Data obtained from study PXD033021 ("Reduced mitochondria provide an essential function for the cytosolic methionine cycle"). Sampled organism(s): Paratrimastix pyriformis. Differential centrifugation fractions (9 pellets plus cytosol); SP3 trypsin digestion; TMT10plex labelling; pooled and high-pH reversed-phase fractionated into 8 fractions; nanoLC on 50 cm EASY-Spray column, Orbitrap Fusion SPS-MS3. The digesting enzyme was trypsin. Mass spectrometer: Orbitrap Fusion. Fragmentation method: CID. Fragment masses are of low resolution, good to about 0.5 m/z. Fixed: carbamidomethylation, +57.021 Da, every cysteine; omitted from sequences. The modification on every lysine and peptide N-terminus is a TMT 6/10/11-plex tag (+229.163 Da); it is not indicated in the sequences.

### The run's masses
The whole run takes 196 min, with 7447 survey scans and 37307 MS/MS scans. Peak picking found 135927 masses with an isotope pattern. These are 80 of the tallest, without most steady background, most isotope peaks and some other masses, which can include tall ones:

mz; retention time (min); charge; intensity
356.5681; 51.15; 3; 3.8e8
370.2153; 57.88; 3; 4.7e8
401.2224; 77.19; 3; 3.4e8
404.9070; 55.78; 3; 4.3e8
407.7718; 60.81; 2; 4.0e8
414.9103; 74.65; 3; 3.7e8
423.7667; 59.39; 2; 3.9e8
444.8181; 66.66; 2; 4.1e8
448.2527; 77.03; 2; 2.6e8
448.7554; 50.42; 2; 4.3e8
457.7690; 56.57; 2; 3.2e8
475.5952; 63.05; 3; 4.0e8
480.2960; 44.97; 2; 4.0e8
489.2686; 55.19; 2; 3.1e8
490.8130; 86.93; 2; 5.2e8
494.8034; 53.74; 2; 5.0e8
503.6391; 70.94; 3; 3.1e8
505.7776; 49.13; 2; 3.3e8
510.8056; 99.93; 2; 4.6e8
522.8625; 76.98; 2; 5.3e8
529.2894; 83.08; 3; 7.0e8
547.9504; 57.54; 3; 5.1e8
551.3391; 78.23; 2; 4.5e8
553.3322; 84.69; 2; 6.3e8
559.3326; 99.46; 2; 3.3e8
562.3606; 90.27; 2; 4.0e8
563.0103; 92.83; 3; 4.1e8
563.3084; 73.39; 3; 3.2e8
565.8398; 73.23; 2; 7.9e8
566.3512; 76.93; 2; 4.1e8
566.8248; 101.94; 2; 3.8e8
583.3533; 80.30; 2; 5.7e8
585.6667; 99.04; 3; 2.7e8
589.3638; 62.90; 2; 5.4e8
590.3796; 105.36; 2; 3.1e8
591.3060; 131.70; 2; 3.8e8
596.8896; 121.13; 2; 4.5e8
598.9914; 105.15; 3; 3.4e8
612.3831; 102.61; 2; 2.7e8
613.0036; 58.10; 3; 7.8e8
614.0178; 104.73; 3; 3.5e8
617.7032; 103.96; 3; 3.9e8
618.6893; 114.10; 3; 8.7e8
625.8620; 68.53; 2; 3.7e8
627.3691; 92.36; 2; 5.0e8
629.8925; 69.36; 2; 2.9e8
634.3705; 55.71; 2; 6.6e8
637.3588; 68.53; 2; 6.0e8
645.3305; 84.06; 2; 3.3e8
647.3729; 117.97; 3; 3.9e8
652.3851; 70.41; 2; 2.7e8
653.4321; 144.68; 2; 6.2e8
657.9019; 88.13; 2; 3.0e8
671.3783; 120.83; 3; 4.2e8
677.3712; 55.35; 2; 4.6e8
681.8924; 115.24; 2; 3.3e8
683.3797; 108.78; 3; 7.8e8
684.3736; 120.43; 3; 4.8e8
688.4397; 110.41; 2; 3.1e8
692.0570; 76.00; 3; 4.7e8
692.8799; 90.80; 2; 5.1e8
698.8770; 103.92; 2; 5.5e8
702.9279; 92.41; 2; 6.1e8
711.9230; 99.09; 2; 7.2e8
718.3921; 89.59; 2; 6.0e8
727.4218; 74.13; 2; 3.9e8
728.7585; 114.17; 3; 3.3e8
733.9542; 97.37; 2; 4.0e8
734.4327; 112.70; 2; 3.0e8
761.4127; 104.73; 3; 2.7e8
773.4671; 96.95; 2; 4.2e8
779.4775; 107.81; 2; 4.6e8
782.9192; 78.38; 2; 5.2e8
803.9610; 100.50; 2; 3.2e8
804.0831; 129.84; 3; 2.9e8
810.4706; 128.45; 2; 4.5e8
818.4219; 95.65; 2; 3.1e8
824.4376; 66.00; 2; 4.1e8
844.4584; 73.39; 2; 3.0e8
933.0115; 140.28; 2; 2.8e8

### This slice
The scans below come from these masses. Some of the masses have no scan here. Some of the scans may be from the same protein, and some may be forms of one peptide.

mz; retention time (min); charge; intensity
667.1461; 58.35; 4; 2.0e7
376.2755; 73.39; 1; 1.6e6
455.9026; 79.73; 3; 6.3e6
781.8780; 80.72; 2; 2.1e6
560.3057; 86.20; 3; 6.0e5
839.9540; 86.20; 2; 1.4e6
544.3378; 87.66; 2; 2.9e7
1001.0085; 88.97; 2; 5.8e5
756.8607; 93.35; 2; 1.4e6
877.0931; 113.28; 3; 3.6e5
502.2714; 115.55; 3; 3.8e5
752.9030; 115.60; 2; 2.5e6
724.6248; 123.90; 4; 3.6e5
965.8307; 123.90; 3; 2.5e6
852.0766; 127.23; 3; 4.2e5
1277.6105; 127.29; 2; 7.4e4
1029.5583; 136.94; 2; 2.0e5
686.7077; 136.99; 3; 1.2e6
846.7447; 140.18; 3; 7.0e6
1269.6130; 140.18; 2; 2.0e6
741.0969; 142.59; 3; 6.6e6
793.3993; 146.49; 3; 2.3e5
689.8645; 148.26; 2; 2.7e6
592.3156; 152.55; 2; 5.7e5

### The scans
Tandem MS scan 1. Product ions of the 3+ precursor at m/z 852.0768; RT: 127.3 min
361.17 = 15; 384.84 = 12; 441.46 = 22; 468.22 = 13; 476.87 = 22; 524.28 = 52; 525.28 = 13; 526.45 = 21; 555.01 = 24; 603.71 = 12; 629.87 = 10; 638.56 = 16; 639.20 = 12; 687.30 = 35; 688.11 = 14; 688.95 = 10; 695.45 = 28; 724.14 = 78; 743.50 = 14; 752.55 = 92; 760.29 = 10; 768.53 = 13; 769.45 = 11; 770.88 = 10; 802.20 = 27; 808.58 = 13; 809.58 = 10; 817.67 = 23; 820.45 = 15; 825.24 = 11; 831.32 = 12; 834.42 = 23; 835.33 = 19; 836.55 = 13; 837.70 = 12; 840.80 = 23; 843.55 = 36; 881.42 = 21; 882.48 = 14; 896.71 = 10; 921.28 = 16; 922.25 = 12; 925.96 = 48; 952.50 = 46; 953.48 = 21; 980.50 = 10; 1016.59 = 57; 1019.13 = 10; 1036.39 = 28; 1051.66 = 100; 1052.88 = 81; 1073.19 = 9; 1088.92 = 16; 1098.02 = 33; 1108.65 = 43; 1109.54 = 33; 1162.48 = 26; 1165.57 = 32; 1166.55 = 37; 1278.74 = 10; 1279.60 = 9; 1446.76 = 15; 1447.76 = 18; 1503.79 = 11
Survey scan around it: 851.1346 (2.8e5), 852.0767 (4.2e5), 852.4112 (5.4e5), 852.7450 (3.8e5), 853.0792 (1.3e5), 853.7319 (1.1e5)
Proposed sequence: YNM(ox)NLAVGPALEDSFYYEGR, 99%
Peak labels:
361.17  y3
524.28  y4
525.28  y4 isotope
555.01  b8++
629.87  b10-H2O++
687.30  y5
688.11  y5 isotope
695.45  b11++
724.14  y12++
743.50  y13-H2O++
752.55  y13++
768.53  b4
802.20  y14++
808.58  b13-H2O++
817.67  b13++
834.42  y6
881.42  b5
882.48  b5 isotope
952.50  b6
953.48  b6 isotope
1036.39  y8
1051.66  b7
1108.65  b8
1109.54  b8 isotope
1165.57  y9
1278.74  y10
1279.60  y10 isotope
1446.76  y12
1503.79  y13

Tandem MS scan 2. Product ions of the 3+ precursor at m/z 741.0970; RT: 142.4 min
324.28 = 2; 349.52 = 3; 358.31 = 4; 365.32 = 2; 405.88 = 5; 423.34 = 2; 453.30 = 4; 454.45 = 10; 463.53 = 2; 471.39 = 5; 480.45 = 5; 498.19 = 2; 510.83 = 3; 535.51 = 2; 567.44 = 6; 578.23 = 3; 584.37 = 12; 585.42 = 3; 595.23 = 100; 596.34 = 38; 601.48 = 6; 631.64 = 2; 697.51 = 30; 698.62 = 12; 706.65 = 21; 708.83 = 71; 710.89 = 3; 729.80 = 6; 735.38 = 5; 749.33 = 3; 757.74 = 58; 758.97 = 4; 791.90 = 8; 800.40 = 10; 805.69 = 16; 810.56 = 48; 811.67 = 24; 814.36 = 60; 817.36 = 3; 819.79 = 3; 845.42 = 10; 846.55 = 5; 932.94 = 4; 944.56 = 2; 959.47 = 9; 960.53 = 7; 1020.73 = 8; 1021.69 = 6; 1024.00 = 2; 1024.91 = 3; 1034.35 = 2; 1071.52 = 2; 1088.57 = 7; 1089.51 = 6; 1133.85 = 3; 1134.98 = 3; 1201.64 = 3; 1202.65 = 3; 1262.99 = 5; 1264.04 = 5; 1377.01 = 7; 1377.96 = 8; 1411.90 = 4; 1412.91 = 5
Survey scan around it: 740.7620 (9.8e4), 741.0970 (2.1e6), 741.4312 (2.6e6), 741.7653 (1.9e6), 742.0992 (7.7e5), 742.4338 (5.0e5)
Proposed sequence: QLILLPLLENHIPYCR, 99%
Peak labels:
358.31  b1
423.34  y6++
453.30  b2-H2O
454.45  b6++ or b2-NH3
471.39  b2
498.19  y3
578.23  y4-NH3
584.37  b3
585.42  b3 isotope
595.23  y4
596.34  y4 isotope
601.48  y9++
697.51  b4
698.62  b4 isotope
706.65  y11++
757.74  b11++
810.56  b5
811.67  b5 isotope
814.36  b12++
845.42  y6
846.55  y6 isotope
959.47  y7
960.53  y7 isotope
1020.73  b7
1021.69  b7 isotope
1088.57  y8
1089.51  y8 isotope
1133.85  b8
1201.64  y9
1262.99  b9
1377.01  b10

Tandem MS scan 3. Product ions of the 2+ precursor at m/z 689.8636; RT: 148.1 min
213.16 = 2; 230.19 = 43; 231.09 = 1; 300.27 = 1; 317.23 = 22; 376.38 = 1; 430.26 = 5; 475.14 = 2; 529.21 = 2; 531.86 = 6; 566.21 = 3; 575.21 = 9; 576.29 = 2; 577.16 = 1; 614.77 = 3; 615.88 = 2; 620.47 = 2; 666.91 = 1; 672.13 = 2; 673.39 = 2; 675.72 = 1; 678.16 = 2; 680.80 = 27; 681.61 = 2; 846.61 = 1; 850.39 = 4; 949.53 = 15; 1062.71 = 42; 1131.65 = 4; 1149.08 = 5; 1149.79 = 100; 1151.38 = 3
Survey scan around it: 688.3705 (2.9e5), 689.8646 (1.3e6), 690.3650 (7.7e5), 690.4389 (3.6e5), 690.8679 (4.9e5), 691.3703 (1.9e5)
Proposed sequence: WGFTEVLSPN, 99%
Peak labels:
213.16  y2-NH3
230.19  y2
317.23  y3
430.26  y4
529.21  y5
680.80  prec-H2O++
850.39  b5
949.53  b6
1062.71  b7
1131.65  b8-H2O
1149.79  b8

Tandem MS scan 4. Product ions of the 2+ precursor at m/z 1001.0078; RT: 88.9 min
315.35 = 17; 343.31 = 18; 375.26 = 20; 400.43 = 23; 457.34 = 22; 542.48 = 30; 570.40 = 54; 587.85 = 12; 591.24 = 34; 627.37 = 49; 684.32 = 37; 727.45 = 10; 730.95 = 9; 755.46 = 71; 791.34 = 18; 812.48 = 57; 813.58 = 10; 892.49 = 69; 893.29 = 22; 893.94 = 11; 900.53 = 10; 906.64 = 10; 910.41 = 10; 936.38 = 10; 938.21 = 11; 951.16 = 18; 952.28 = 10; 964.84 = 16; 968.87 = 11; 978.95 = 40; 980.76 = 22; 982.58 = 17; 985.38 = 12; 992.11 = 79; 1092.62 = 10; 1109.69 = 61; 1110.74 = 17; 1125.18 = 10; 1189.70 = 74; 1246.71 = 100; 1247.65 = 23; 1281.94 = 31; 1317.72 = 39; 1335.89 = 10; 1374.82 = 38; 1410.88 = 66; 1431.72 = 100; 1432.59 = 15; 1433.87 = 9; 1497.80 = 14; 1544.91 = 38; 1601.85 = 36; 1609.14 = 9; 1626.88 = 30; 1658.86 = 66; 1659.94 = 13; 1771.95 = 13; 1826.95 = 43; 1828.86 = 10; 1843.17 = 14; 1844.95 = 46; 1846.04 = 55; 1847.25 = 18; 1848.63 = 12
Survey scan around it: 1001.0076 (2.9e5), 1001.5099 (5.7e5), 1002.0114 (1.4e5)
Proposed sequence: LGGLGGAGPAETAESEAER, 99%
Peak labels:
315.35  a1
343.31  b1
375.26  y3
400.43  b2
457.34  b3
542.48  a4
570.40  b4
591.24  y5
627.37  b5
684.32  b6
727.45  a7
755.46  b7
791.34  y7
812.48  b8
813.58  b8 isotope
892.49  y8
980.76  b10
992.11  prec-H2O++
1092.62  y10
1109.69  b11
1110.74  b11 isotope
1189.70  y11
1246.71  y12
1247.65  y12 isotope
1281.94  b13
1317.72  y13
1374.82  y14
1410.88  b14
1431.72  y15
1432.59  y15 isotope
1497.80  b15
1544.91  y16
1601.85  y17
1626.88  b16
1658.86  y18
1659.94  y18 isotope
1826.95  b18

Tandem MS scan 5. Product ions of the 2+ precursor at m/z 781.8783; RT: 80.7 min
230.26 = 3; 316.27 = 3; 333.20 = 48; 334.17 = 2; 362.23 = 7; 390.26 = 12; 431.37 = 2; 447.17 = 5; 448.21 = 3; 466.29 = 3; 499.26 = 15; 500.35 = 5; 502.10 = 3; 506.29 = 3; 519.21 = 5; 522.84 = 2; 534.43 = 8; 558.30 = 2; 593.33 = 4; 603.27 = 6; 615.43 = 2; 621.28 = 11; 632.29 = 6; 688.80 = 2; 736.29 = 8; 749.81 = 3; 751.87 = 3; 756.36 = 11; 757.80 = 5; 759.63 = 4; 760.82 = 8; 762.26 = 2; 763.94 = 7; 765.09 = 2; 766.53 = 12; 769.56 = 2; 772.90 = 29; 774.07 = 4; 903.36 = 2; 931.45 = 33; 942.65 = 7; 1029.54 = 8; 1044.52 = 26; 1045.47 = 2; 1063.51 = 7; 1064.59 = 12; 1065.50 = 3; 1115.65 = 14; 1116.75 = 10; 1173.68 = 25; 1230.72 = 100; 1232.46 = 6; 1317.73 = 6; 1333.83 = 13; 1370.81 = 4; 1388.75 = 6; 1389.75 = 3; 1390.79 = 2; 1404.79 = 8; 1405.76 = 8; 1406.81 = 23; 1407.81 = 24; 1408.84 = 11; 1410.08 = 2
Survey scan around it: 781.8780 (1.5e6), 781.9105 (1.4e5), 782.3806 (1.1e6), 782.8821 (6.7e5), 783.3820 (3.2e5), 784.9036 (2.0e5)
Proposed sequence: CGSSYFLADSAR, 99%
Peak labels:
316.27  y3-NH3
333.20  y3
362.23  a1
390.26  b1
431.37  y4-NH3
447.17  b2
519.21  y5
534.43  b3
593.33  a4
603.27  b4-H2O
615.43  y6-NH3
621.28  b4
632.29  y6
756.36  a5
766.53  b5-H2O
772.90  prec-H2O++
931.45  b6
942.65  y8
1029.54  y9
1044.52  b7
1045.47  b7 isotope
1115.65  b8
1173.68  y11
1230.72  b9
1317.73  b10
1370.81  b11-H2O
1388.75  b11
1389.75  b11 isotope

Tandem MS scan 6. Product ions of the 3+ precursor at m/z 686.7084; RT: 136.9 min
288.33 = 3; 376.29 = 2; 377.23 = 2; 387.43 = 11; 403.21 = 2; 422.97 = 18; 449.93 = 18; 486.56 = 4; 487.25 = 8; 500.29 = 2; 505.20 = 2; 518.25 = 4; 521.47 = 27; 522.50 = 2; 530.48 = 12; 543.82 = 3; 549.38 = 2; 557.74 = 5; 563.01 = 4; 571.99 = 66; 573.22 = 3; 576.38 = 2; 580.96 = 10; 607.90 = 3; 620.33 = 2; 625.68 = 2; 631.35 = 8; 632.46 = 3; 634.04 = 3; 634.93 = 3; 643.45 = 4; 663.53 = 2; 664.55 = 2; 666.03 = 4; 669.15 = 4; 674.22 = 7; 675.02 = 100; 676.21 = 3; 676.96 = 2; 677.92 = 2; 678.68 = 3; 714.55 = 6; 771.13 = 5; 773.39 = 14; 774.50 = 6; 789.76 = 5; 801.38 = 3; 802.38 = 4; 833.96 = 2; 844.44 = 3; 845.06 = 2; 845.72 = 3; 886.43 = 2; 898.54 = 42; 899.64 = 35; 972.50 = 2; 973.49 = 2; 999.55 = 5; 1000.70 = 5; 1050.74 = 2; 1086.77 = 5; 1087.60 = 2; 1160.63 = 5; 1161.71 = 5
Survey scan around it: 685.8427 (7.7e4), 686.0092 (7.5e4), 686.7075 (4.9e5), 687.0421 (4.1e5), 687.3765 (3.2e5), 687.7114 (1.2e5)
Proposed sequence: FPEAVAQSTPGILDDLR, 99%
Peak labels:
288.33  y2
387.43  b5++
403.21  y3
422.97  b6++
449.93  y8++
518.25  y4
521.47  b8-H2O++
530.48  b8++
543.82  y10++
571.99  b9-H2O++
580.96  b9++
607.90  y11++
620.33  b10-H2O++
631.35  y5
632.46  y5 isotope
643.45  y12++
714.55  b12++
771.13  b13++
773.39  b5
774.50  b5 isotope
801.38  y7
844.44  b6
898.54  y8
972.50  b7
999.55  y9
1160.63  b9

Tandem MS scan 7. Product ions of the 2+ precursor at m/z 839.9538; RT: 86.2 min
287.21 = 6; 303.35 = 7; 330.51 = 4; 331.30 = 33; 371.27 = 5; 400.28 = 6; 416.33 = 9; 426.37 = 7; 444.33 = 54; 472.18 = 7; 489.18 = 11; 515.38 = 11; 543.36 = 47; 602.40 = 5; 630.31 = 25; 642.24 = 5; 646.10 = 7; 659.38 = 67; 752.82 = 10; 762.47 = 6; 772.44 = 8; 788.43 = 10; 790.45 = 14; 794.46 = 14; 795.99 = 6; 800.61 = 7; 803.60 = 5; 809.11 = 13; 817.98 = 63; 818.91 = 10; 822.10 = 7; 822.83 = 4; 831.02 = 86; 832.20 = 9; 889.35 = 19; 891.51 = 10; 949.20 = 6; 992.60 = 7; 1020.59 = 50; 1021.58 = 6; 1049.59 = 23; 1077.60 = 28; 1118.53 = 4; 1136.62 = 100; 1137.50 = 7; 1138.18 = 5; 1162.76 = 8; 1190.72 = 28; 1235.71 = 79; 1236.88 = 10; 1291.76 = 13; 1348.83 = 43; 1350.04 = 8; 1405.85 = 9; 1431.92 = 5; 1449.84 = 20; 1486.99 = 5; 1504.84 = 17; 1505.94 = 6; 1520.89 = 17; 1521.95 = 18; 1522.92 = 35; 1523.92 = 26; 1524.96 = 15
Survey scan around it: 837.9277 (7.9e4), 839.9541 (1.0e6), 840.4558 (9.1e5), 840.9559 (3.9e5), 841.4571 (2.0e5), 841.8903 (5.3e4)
Proposed sequence: TIVSCTEGITNVR, 99%
Peak labels:
303.35  a1
330.51  y6++
331.30  b1
371.27  y3-NH3
416.33  a2
426.37  b2-H2O
444.33  b2
489.18  y4
515.38  a3
543.36  b3
602.40  y5
630.31  b4
659.38  y6
762.47  a5
772.44  b5-H2O
788.43  y7
790.45  b5
831.02  prec-H2O++
891.51  b6
992.60  a7
1020.59  b7
1021.58  b7 isotope
1049.59  y9
1077.60  b8
1118.53  y10-H2O
1136.62  y10
1137.50  y10 isotope
1162.76  a9
1190.72  b9
1235.71  y11
1236.88  y11 isotope
1291.76  b10
1348.83  y12
1405.85  b11
1504.84  b12
1505.94  b12 isotope

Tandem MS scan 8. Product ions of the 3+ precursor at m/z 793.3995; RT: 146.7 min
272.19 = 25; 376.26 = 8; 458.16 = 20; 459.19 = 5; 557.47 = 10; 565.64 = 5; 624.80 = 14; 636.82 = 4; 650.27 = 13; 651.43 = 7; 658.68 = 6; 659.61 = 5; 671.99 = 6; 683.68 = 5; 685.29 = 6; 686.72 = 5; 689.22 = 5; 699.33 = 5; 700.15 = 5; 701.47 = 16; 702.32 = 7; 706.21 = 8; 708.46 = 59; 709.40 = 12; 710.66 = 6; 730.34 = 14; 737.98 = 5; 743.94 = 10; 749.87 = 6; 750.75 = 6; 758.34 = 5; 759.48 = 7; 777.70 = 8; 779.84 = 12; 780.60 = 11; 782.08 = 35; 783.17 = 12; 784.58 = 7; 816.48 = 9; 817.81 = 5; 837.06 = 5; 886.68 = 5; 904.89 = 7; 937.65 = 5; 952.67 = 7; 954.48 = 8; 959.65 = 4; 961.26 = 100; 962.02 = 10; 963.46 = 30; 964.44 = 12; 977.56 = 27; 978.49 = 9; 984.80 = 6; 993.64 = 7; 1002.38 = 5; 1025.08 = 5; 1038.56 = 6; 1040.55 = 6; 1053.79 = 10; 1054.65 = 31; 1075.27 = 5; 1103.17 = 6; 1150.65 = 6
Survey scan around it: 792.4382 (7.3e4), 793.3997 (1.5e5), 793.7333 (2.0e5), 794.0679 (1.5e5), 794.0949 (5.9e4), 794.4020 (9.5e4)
Proposed sequence: GYEAPTEPQNVFMNLWPR, 90%
Peak labels:
272.19  y2
458.16  y3
459.19  y3 isotope
650.27  b4
651.43  b4 isotope
685.29  y5
701.47  y11++
708.46  b11++
782.08  b12++
816.48  y6 or y13++
961.26  b15++
963.46  y7
964.44  y7 isotope
977.56  b7
978.49  b7 isotope

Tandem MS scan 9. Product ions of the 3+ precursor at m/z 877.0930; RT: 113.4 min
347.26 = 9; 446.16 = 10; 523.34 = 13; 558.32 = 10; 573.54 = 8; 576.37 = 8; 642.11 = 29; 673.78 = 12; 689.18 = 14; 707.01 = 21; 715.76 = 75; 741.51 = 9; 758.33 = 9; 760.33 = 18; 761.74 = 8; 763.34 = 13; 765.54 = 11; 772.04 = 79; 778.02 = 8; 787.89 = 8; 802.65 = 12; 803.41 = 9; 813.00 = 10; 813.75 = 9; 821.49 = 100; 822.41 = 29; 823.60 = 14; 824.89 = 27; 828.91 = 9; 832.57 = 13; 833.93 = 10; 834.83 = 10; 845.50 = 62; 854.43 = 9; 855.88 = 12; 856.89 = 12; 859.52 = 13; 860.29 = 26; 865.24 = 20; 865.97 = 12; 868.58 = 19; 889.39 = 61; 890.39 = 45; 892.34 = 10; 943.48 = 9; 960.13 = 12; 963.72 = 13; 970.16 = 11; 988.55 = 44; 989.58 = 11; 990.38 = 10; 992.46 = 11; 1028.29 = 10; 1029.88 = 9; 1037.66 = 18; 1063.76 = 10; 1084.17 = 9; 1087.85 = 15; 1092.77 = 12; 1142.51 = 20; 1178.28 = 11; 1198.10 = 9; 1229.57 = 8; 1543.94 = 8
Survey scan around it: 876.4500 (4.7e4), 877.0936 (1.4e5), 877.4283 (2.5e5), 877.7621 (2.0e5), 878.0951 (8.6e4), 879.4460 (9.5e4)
Proposed sequence: EAQMANYNMM(ox)LVVGQEEVATR, 75% / EAQMANYNM(ox)MLVVGQEEVATR, 20%
Same sequence; the site is what is uncertain.
Peak labels (top candidate):
347.26  y3
446.16  y4
558.32  b3
715.76  b10++
760.33  b5
772.04  b11++
821.49  b12++
832.57  y7
889.39  y8
963.72  b15++
988.55  y9
989.58  y9 isotope
1037.66  b7
1092.77  b17++
1142.51  b18++

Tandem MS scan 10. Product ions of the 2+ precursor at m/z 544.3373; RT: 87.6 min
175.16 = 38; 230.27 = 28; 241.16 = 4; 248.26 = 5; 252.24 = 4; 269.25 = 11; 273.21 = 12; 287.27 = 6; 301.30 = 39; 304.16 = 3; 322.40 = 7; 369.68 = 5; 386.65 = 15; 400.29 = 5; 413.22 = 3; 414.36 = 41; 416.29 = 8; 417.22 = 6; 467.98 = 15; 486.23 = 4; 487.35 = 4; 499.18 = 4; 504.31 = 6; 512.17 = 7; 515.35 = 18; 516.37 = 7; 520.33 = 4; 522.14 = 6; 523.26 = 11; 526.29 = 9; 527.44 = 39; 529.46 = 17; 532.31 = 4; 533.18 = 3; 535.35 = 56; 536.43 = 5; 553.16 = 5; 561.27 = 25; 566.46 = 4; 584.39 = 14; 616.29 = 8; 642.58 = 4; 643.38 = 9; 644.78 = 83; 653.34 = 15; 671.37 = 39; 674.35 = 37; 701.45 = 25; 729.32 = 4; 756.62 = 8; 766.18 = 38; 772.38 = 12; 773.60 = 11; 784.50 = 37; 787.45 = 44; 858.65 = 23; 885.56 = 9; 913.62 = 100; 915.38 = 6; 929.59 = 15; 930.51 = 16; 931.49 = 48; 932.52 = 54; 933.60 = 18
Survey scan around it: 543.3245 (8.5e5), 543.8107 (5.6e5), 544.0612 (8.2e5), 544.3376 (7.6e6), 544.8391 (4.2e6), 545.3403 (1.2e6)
Proposed sequence: AILGSLER, 99%
Peak labels:
175.16  y1
273.21  a1
301.30  b1
304.16  y2
400.29  y3-NH3
414.36  b2
417.22  y3
486.23  y4-H2O
487.35  y4-NH3
504.31  y4
527.44  b3
535.35  prec-H2O++
561.27  y5
566.46  b4-H2O
584.39  b4
653.34  b5-H2O
671.37  b5
674.35  y6
784.50  b6
787.45  y7
885.56  a7
913.62  b7

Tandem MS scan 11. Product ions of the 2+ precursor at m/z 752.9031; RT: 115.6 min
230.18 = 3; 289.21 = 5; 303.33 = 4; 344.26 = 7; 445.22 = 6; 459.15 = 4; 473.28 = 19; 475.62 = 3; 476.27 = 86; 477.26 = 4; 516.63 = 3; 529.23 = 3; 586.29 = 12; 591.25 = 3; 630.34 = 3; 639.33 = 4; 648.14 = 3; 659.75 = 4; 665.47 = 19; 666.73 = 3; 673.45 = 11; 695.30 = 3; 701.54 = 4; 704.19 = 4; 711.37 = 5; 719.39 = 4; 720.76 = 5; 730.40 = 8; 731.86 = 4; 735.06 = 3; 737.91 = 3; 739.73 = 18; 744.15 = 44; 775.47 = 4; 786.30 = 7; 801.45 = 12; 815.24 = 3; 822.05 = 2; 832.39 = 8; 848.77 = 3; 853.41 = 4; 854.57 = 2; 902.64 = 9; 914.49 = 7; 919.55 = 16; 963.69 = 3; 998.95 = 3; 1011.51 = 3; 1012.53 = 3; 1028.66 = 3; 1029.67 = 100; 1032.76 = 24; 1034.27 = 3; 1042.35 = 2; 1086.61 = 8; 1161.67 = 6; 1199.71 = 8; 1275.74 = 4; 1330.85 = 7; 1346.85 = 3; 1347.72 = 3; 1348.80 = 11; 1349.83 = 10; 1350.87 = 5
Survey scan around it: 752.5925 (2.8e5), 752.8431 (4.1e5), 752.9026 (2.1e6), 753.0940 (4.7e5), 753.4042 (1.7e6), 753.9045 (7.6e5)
Proposed sequence: NELSGALN(deam)GLMR, 99%
Peak labels:
289.21  y2-NH3
344.26  b1
445.22  a2
473.28  b2
476.27  y4
477.26  y4 isotope
586.29  b3
591.25  y5
673.45  b4
730.40  b5
744.15  prec-H2O++
775.47  y7
801.45  b6
832.39  y8
914.49  b7
919.55  y9
1011.51  b8-H2O
1012.53  b8-NH3
1029.67  b8
1032.76  y10
1086.61  b9
1161.67  y11
1199.71  b10
1330.85  b11

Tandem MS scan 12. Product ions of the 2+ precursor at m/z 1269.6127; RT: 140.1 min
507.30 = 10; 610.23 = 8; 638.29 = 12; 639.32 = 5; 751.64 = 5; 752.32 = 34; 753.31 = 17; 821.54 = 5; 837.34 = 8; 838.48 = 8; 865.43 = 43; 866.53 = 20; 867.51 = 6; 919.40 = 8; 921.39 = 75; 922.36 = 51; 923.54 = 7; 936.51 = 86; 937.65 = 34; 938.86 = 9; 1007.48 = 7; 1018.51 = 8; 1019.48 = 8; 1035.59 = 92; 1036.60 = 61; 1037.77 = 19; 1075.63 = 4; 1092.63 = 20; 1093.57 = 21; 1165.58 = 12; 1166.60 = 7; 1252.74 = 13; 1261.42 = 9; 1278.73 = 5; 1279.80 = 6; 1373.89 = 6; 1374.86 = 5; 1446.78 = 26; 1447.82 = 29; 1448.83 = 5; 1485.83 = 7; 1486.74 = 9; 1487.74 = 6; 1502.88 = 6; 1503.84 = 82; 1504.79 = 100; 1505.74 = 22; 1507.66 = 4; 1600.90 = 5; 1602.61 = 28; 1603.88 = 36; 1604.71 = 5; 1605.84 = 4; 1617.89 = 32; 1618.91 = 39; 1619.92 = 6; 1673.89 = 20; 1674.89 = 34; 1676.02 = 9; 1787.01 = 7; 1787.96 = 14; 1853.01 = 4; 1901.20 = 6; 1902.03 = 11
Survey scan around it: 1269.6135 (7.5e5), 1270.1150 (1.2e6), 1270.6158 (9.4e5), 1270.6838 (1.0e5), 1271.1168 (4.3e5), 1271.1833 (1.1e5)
Compared with scan 1, this peptide measures about 16.00 Da lighter. Shared peaks include scan 1's y9, y10, y12 and y13. Moved by the same mass: scan 1's b4 to 752.32, b5 to 865.43, b6 to 936.51, b7 to 1035.59, b8 to 1092.63.
Proposed sequence: YNMNLAVGPALEDSFYYEGR, 99%
Peak labels:
507.30  b2
610.23  a3
638.29  b3
639.32  b3 isotope
752.32  b4
753.31  b4 isotope
837.34  y15++ or a5
865.43  b5
866.53  b5 isotope
919.40  b6-NH3
921.39  y7
922.36  y7 isotope
936.51  b6
937.65  b6 isotope
1018.51  b7-NH3 or y8-H2O
1035.59  b7
1075.63  b8-NH3
1092.63  b8
1165.58  y9
1166.60  y9 isotope
1278.73  y10
1373.89  b11
1374.86  b11 isotope
1446.78  y12
1447.82  y12 isotope
1486.74  y13-NH3
1487.74  y13-NH3 isotope
1502.88  b12
1503.84  y13
1600.90  b13-NH3
1602.61  y14
1617.89  b13
1618.91  b13 isotope
1673.89  y15
1787.01  y16
1901.20  y17

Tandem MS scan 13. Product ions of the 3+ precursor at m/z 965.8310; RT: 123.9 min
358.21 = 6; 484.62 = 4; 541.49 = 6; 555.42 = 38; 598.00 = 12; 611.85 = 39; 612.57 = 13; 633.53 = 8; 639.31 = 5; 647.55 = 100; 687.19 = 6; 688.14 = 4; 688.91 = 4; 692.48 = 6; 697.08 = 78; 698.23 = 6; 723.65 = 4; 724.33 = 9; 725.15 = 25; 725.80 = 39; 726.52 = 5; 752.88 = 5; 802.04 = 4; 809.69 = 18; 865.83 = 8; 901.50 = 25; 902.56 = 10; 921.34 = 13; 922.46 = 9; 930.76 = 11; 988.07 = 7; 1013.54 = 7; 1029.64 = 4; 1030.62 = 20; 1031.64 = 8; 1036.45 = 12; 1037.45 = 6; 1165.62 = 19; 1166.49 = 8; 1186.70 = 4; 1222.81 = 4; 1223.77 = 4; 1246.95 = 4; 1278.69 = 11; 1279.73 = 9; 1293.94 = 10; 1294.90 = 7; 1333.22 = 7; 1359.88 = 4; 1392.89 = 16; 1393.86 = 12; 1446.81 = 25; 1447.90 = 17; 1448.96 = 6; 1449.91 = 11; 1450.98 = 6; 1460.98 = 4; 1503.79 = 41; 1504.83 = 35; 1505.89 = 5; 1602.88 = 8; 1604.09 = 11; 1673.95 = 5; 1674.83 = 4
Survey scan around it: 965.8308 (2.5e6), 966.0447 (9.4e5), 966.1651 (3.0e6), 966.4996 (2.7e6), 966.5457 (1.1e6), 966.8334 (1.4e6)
Compared with scan 12, this peptide measures about 357.26 Da heavier. Recurring here: that scan's y9, y10, y12, y13, y14 and y15. Shifted by that mass: that scan's b5 to 1222.81 (b6 here), b6 to 1293.94 (b7 here), b7 to 1392.89 (b8 here), b8 to 1449.91 (b9 here).
Proposed sequence: KYNMNLAVGPALEDSFYYEGR, 99%
Peak labels:
555.42  b5++
611.85  b6++
647.55  b7++
697.08  b8++
724.33  y12++
725.80  b9++
802.04  y14++
809.69  b11++
930.76  b13++
988.07  b14++
1036.45  y8
1037.45  y8 isotope
1165.62  y9
1166.49  y9 isotope
1186.70  b17++
1222.81  b6
1223.77  b6 isotope
1278.69  y10
1279.73  y10 isotope
1293.94  b7
1294.90  b7 isotope
1392.89  b8
1393.86  b8 isotope
1446.81  y12
1447.90  y12 isotope
1449.91  b9
1450.98  b9 isotope
1503.79  y13
1504.83  y13 isotope
1602.88  y14
1673.95  y15
1674.83  y15 isotope

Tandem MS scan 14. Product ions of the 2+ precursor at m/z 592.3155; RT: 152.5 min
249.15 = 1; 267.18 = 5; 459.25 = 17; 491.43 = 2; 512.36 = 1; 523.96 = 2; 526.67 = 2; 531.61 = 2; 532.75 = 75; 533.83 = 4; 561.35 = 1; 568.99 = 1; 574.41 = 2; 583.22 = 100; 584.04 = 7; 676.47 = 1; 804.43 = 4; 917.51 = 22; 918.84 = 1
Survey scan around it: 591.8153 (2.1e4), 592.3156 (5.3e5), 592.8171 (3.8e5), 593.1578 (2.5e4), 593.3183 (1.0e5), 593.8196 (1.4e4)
Proposed sequence: MSLDQLFT, 99%
Peak labels:
267.18  y2
561.35  b3
583.22  prec-H2O++
676.47  b4
804.43  b5
917.51  b6

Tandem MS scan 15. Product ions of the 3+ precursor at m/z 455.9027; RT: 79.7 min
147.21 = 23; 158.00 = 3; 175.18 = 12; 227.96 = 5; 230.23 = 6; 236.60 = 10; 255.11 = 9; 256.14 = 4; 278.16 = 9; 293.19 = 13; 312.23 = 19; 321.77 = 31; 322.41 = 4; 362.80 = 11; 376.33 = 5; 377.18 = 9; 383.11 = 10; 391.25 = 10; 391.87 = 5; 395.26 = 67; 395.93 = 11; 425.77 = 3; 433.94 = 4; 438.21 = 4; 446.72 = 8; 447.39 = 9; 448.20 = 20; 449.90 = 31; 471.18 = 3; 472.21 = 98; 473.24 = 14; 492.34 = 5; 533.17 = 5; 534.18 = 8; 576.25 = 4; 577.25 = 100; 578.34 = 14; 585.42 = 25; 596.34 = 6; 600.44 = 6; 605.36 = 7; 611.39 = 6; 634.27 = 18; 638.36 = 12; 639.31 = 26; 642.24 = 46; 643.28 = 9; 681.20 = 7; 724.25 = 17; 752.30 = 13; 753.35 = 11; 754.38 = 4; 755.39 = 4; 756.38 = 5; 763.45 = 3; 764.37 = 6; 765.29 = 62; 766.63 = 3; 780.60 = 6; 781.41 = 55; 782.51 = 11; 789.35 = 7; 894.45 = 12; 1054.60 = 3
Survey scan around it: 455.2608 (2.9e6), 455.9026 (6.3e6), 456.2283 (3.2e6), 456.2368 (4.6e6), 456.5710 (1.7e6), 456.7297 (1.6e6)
Proposed sequence: FAEFGICHR, 99%
Peak labels:
158.00  y1-NH3
175.18  y1
236.60  y3++
293.19  y4++
312.23  y2
321.77  y5++
362.80  b4++
377.18  b1
391.25  b5++
395.26  y6++
448.20  b2
449.90  prec-H2O+++
472.21  y3
473.24  y3 isotope
577.25  b3
578.34  b3 isotope
585.42  y4
596.34  b8++
642.24  y5
643.28  y5 isotope
724.25  b4
763.45  b5-H2O
781.41  b5
782.51  b5 isotope
789.35  y6
894.45  b6
1054.60  b7

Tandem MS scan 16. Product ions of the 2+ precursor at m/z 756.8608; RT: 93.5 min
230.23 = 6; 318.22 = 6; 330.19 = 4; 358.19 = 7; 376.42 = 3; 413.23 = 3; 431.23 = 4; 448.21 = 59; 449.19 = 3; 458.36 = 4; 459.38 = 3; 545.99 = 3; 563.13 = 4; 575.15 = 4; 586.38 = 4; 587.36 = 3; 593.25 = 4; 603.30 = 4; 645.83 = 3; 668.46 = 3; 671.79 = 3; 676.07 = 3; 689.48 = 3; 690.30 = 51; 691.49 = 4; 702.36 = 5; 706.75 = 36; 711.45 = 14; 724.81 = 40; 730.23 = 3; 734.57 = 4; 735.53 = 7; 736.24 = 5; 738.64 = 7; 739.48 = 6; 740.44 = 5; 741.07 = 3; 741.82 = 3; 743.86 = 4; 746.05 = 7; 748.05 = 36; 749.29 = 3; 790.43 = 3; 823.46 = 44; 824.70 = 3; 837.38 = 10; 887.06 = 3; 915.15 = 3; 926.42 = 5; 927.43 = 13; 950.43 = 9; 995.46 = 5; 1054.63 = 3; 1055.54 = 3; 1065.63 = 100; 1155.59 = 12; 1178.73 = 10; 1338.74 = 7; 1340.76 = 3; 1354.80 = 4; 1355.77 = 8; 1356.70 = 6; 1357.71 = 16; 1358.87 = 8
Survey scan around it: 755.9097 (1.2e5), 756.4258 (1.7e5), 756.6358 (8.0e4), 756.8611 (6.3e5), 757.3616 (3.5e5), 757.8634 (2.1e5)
Proposed sequence: QCGDFIDLCR, 99%
Peak labels:
318.22  y2-NH3
358.19  b1
431.23  y3-NH3
448.21  y3
449.19  y3 isotope
563.13  y4
575.15  b3
690.30  b4
691.49  b4 isotope
748.05  prec-H2O++
823.46  y6
837.38  b5
950.43  b6
995.46  y8
1065.63  b7
1155.59  y9
1178.73  b8
1338.74  b9

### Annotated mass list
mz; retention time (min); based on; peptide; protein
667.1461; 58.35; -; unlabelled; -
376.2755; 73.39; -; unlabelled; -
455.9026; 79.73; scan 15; FAEFGICHR; threonine--tRNA ligase (A0ABQ8UUP6)
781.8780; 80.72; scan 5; CGSSYFLADSAR; threonine--tRNA ligase (A0ABQ8UUP6)
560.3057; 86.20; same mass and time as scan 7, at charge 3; TIVSCTEGITNVR; Tripartite motif-containing protein 10 (A0ABQ8USV0)
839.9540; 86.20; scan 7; TIVSCTEGITNVR; Tripartite motif-containing protein 10 (A0ABQ8USV0)
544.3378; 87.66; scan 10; AILGSLER; threonine--tRNA ligase (A0ABQ8UUP6)
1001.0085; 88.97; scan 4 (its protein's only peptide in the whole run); LGGLGGAGPAETAESEAER; KIF-binding protein (A0ABQ8UET0) (rests on one peptide)
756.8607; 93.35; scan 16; QCGDFIDLCR; threonine--tRNA ligase (A0ABQ8UUP6)
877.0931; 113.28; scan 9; EAQMANYNMM(ox)LVVGQEEVATR (site uncertain); threonine--tRNA ligase (A0ABQ8UUP6)
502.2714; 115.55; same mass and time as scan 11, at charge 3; NELSGALN(deam)GLMR; threonine--tRNA ligase (A0ABQ8UUP6)
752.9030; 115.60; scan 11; NELSGALN(deam)GLMR; threonine--tRNA ligase (A0ABQ8UUP6)
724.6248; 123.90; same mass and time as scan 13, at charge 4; KYNMNLAVGPALEDSFYYEGR; threonine--tRNA ligase (A0ABQ8UUP6)
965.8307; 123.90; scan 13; KYNMNLAVGPALEDSFYYEGR; threonine--tRNA ligase (A0ABQ8UUP6)
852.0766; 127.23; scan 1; YNM(ox)NLAVGPALEDSFYYEGR; threonine--tRNA ligase (A0ABQ8UUP6)
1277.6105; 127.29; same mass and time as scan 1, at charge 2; YNM(ox)NLAVGPALEDSFYYEGR; threonine--tRNA ligase (A0ABQ8UUP6)
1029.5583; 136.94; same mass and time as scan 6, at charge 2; FPEAVAQSTPGILDDLR; Tripartite motif-containing protein 10 (A0ABQ8USV0)
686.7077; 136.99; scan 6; FPEAVAQSTPGILDDLR; Tripartite motif-containing protein 10 (A0ABQ8USV0)
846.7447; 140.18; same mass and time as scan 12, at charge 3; YNMNLAVGPALEDSFYYEGR; threonine--tRNA ligase (A0ABQ8UUP6)
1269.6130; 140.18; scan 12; YNMNLAVGPALEDSFYYEGR; threonine--tRNA ligase (A0ABQ8UUP6)
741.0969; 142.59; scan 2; QLILLPLLENHIPYCR; threonine--tRNA ligase (A0ABQ8UUP6)
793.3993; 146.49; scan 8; GYEAPTEPQNVFMNLWPR; Tripartite motif-containing protein 10 (A0ABQ8USV0)
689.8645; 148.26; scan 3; WGFTEVLSPN; threonine--tRNA ligase (A0ABQ8UUP6)
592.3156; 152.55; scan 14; MSLDQLFT; threonine--tRNA ligase (A0ABQ8UUP6)

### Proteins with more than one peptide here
- Scans 1, 2, 3, 5, 9, 10, 11, 12, 13, 14, 15 and 16: 11 peptides of threonine--tRNA ligase (PAPYR_30, A0ABQ8UUP6). These scans cover residues 93-113, 180-189, 207-218, 294-303, 361-381, 591-598, 619-634, 662-682 and 700-707 of its 717 residues.
- Scans 6, 7 and 8: 3 peptides of Tripartite motif-containing protein 10 (PAPYR_2098, A0ABQ8USV0). These scans cover residues 138-154, 231-243 and 387-404 of its 433 residues.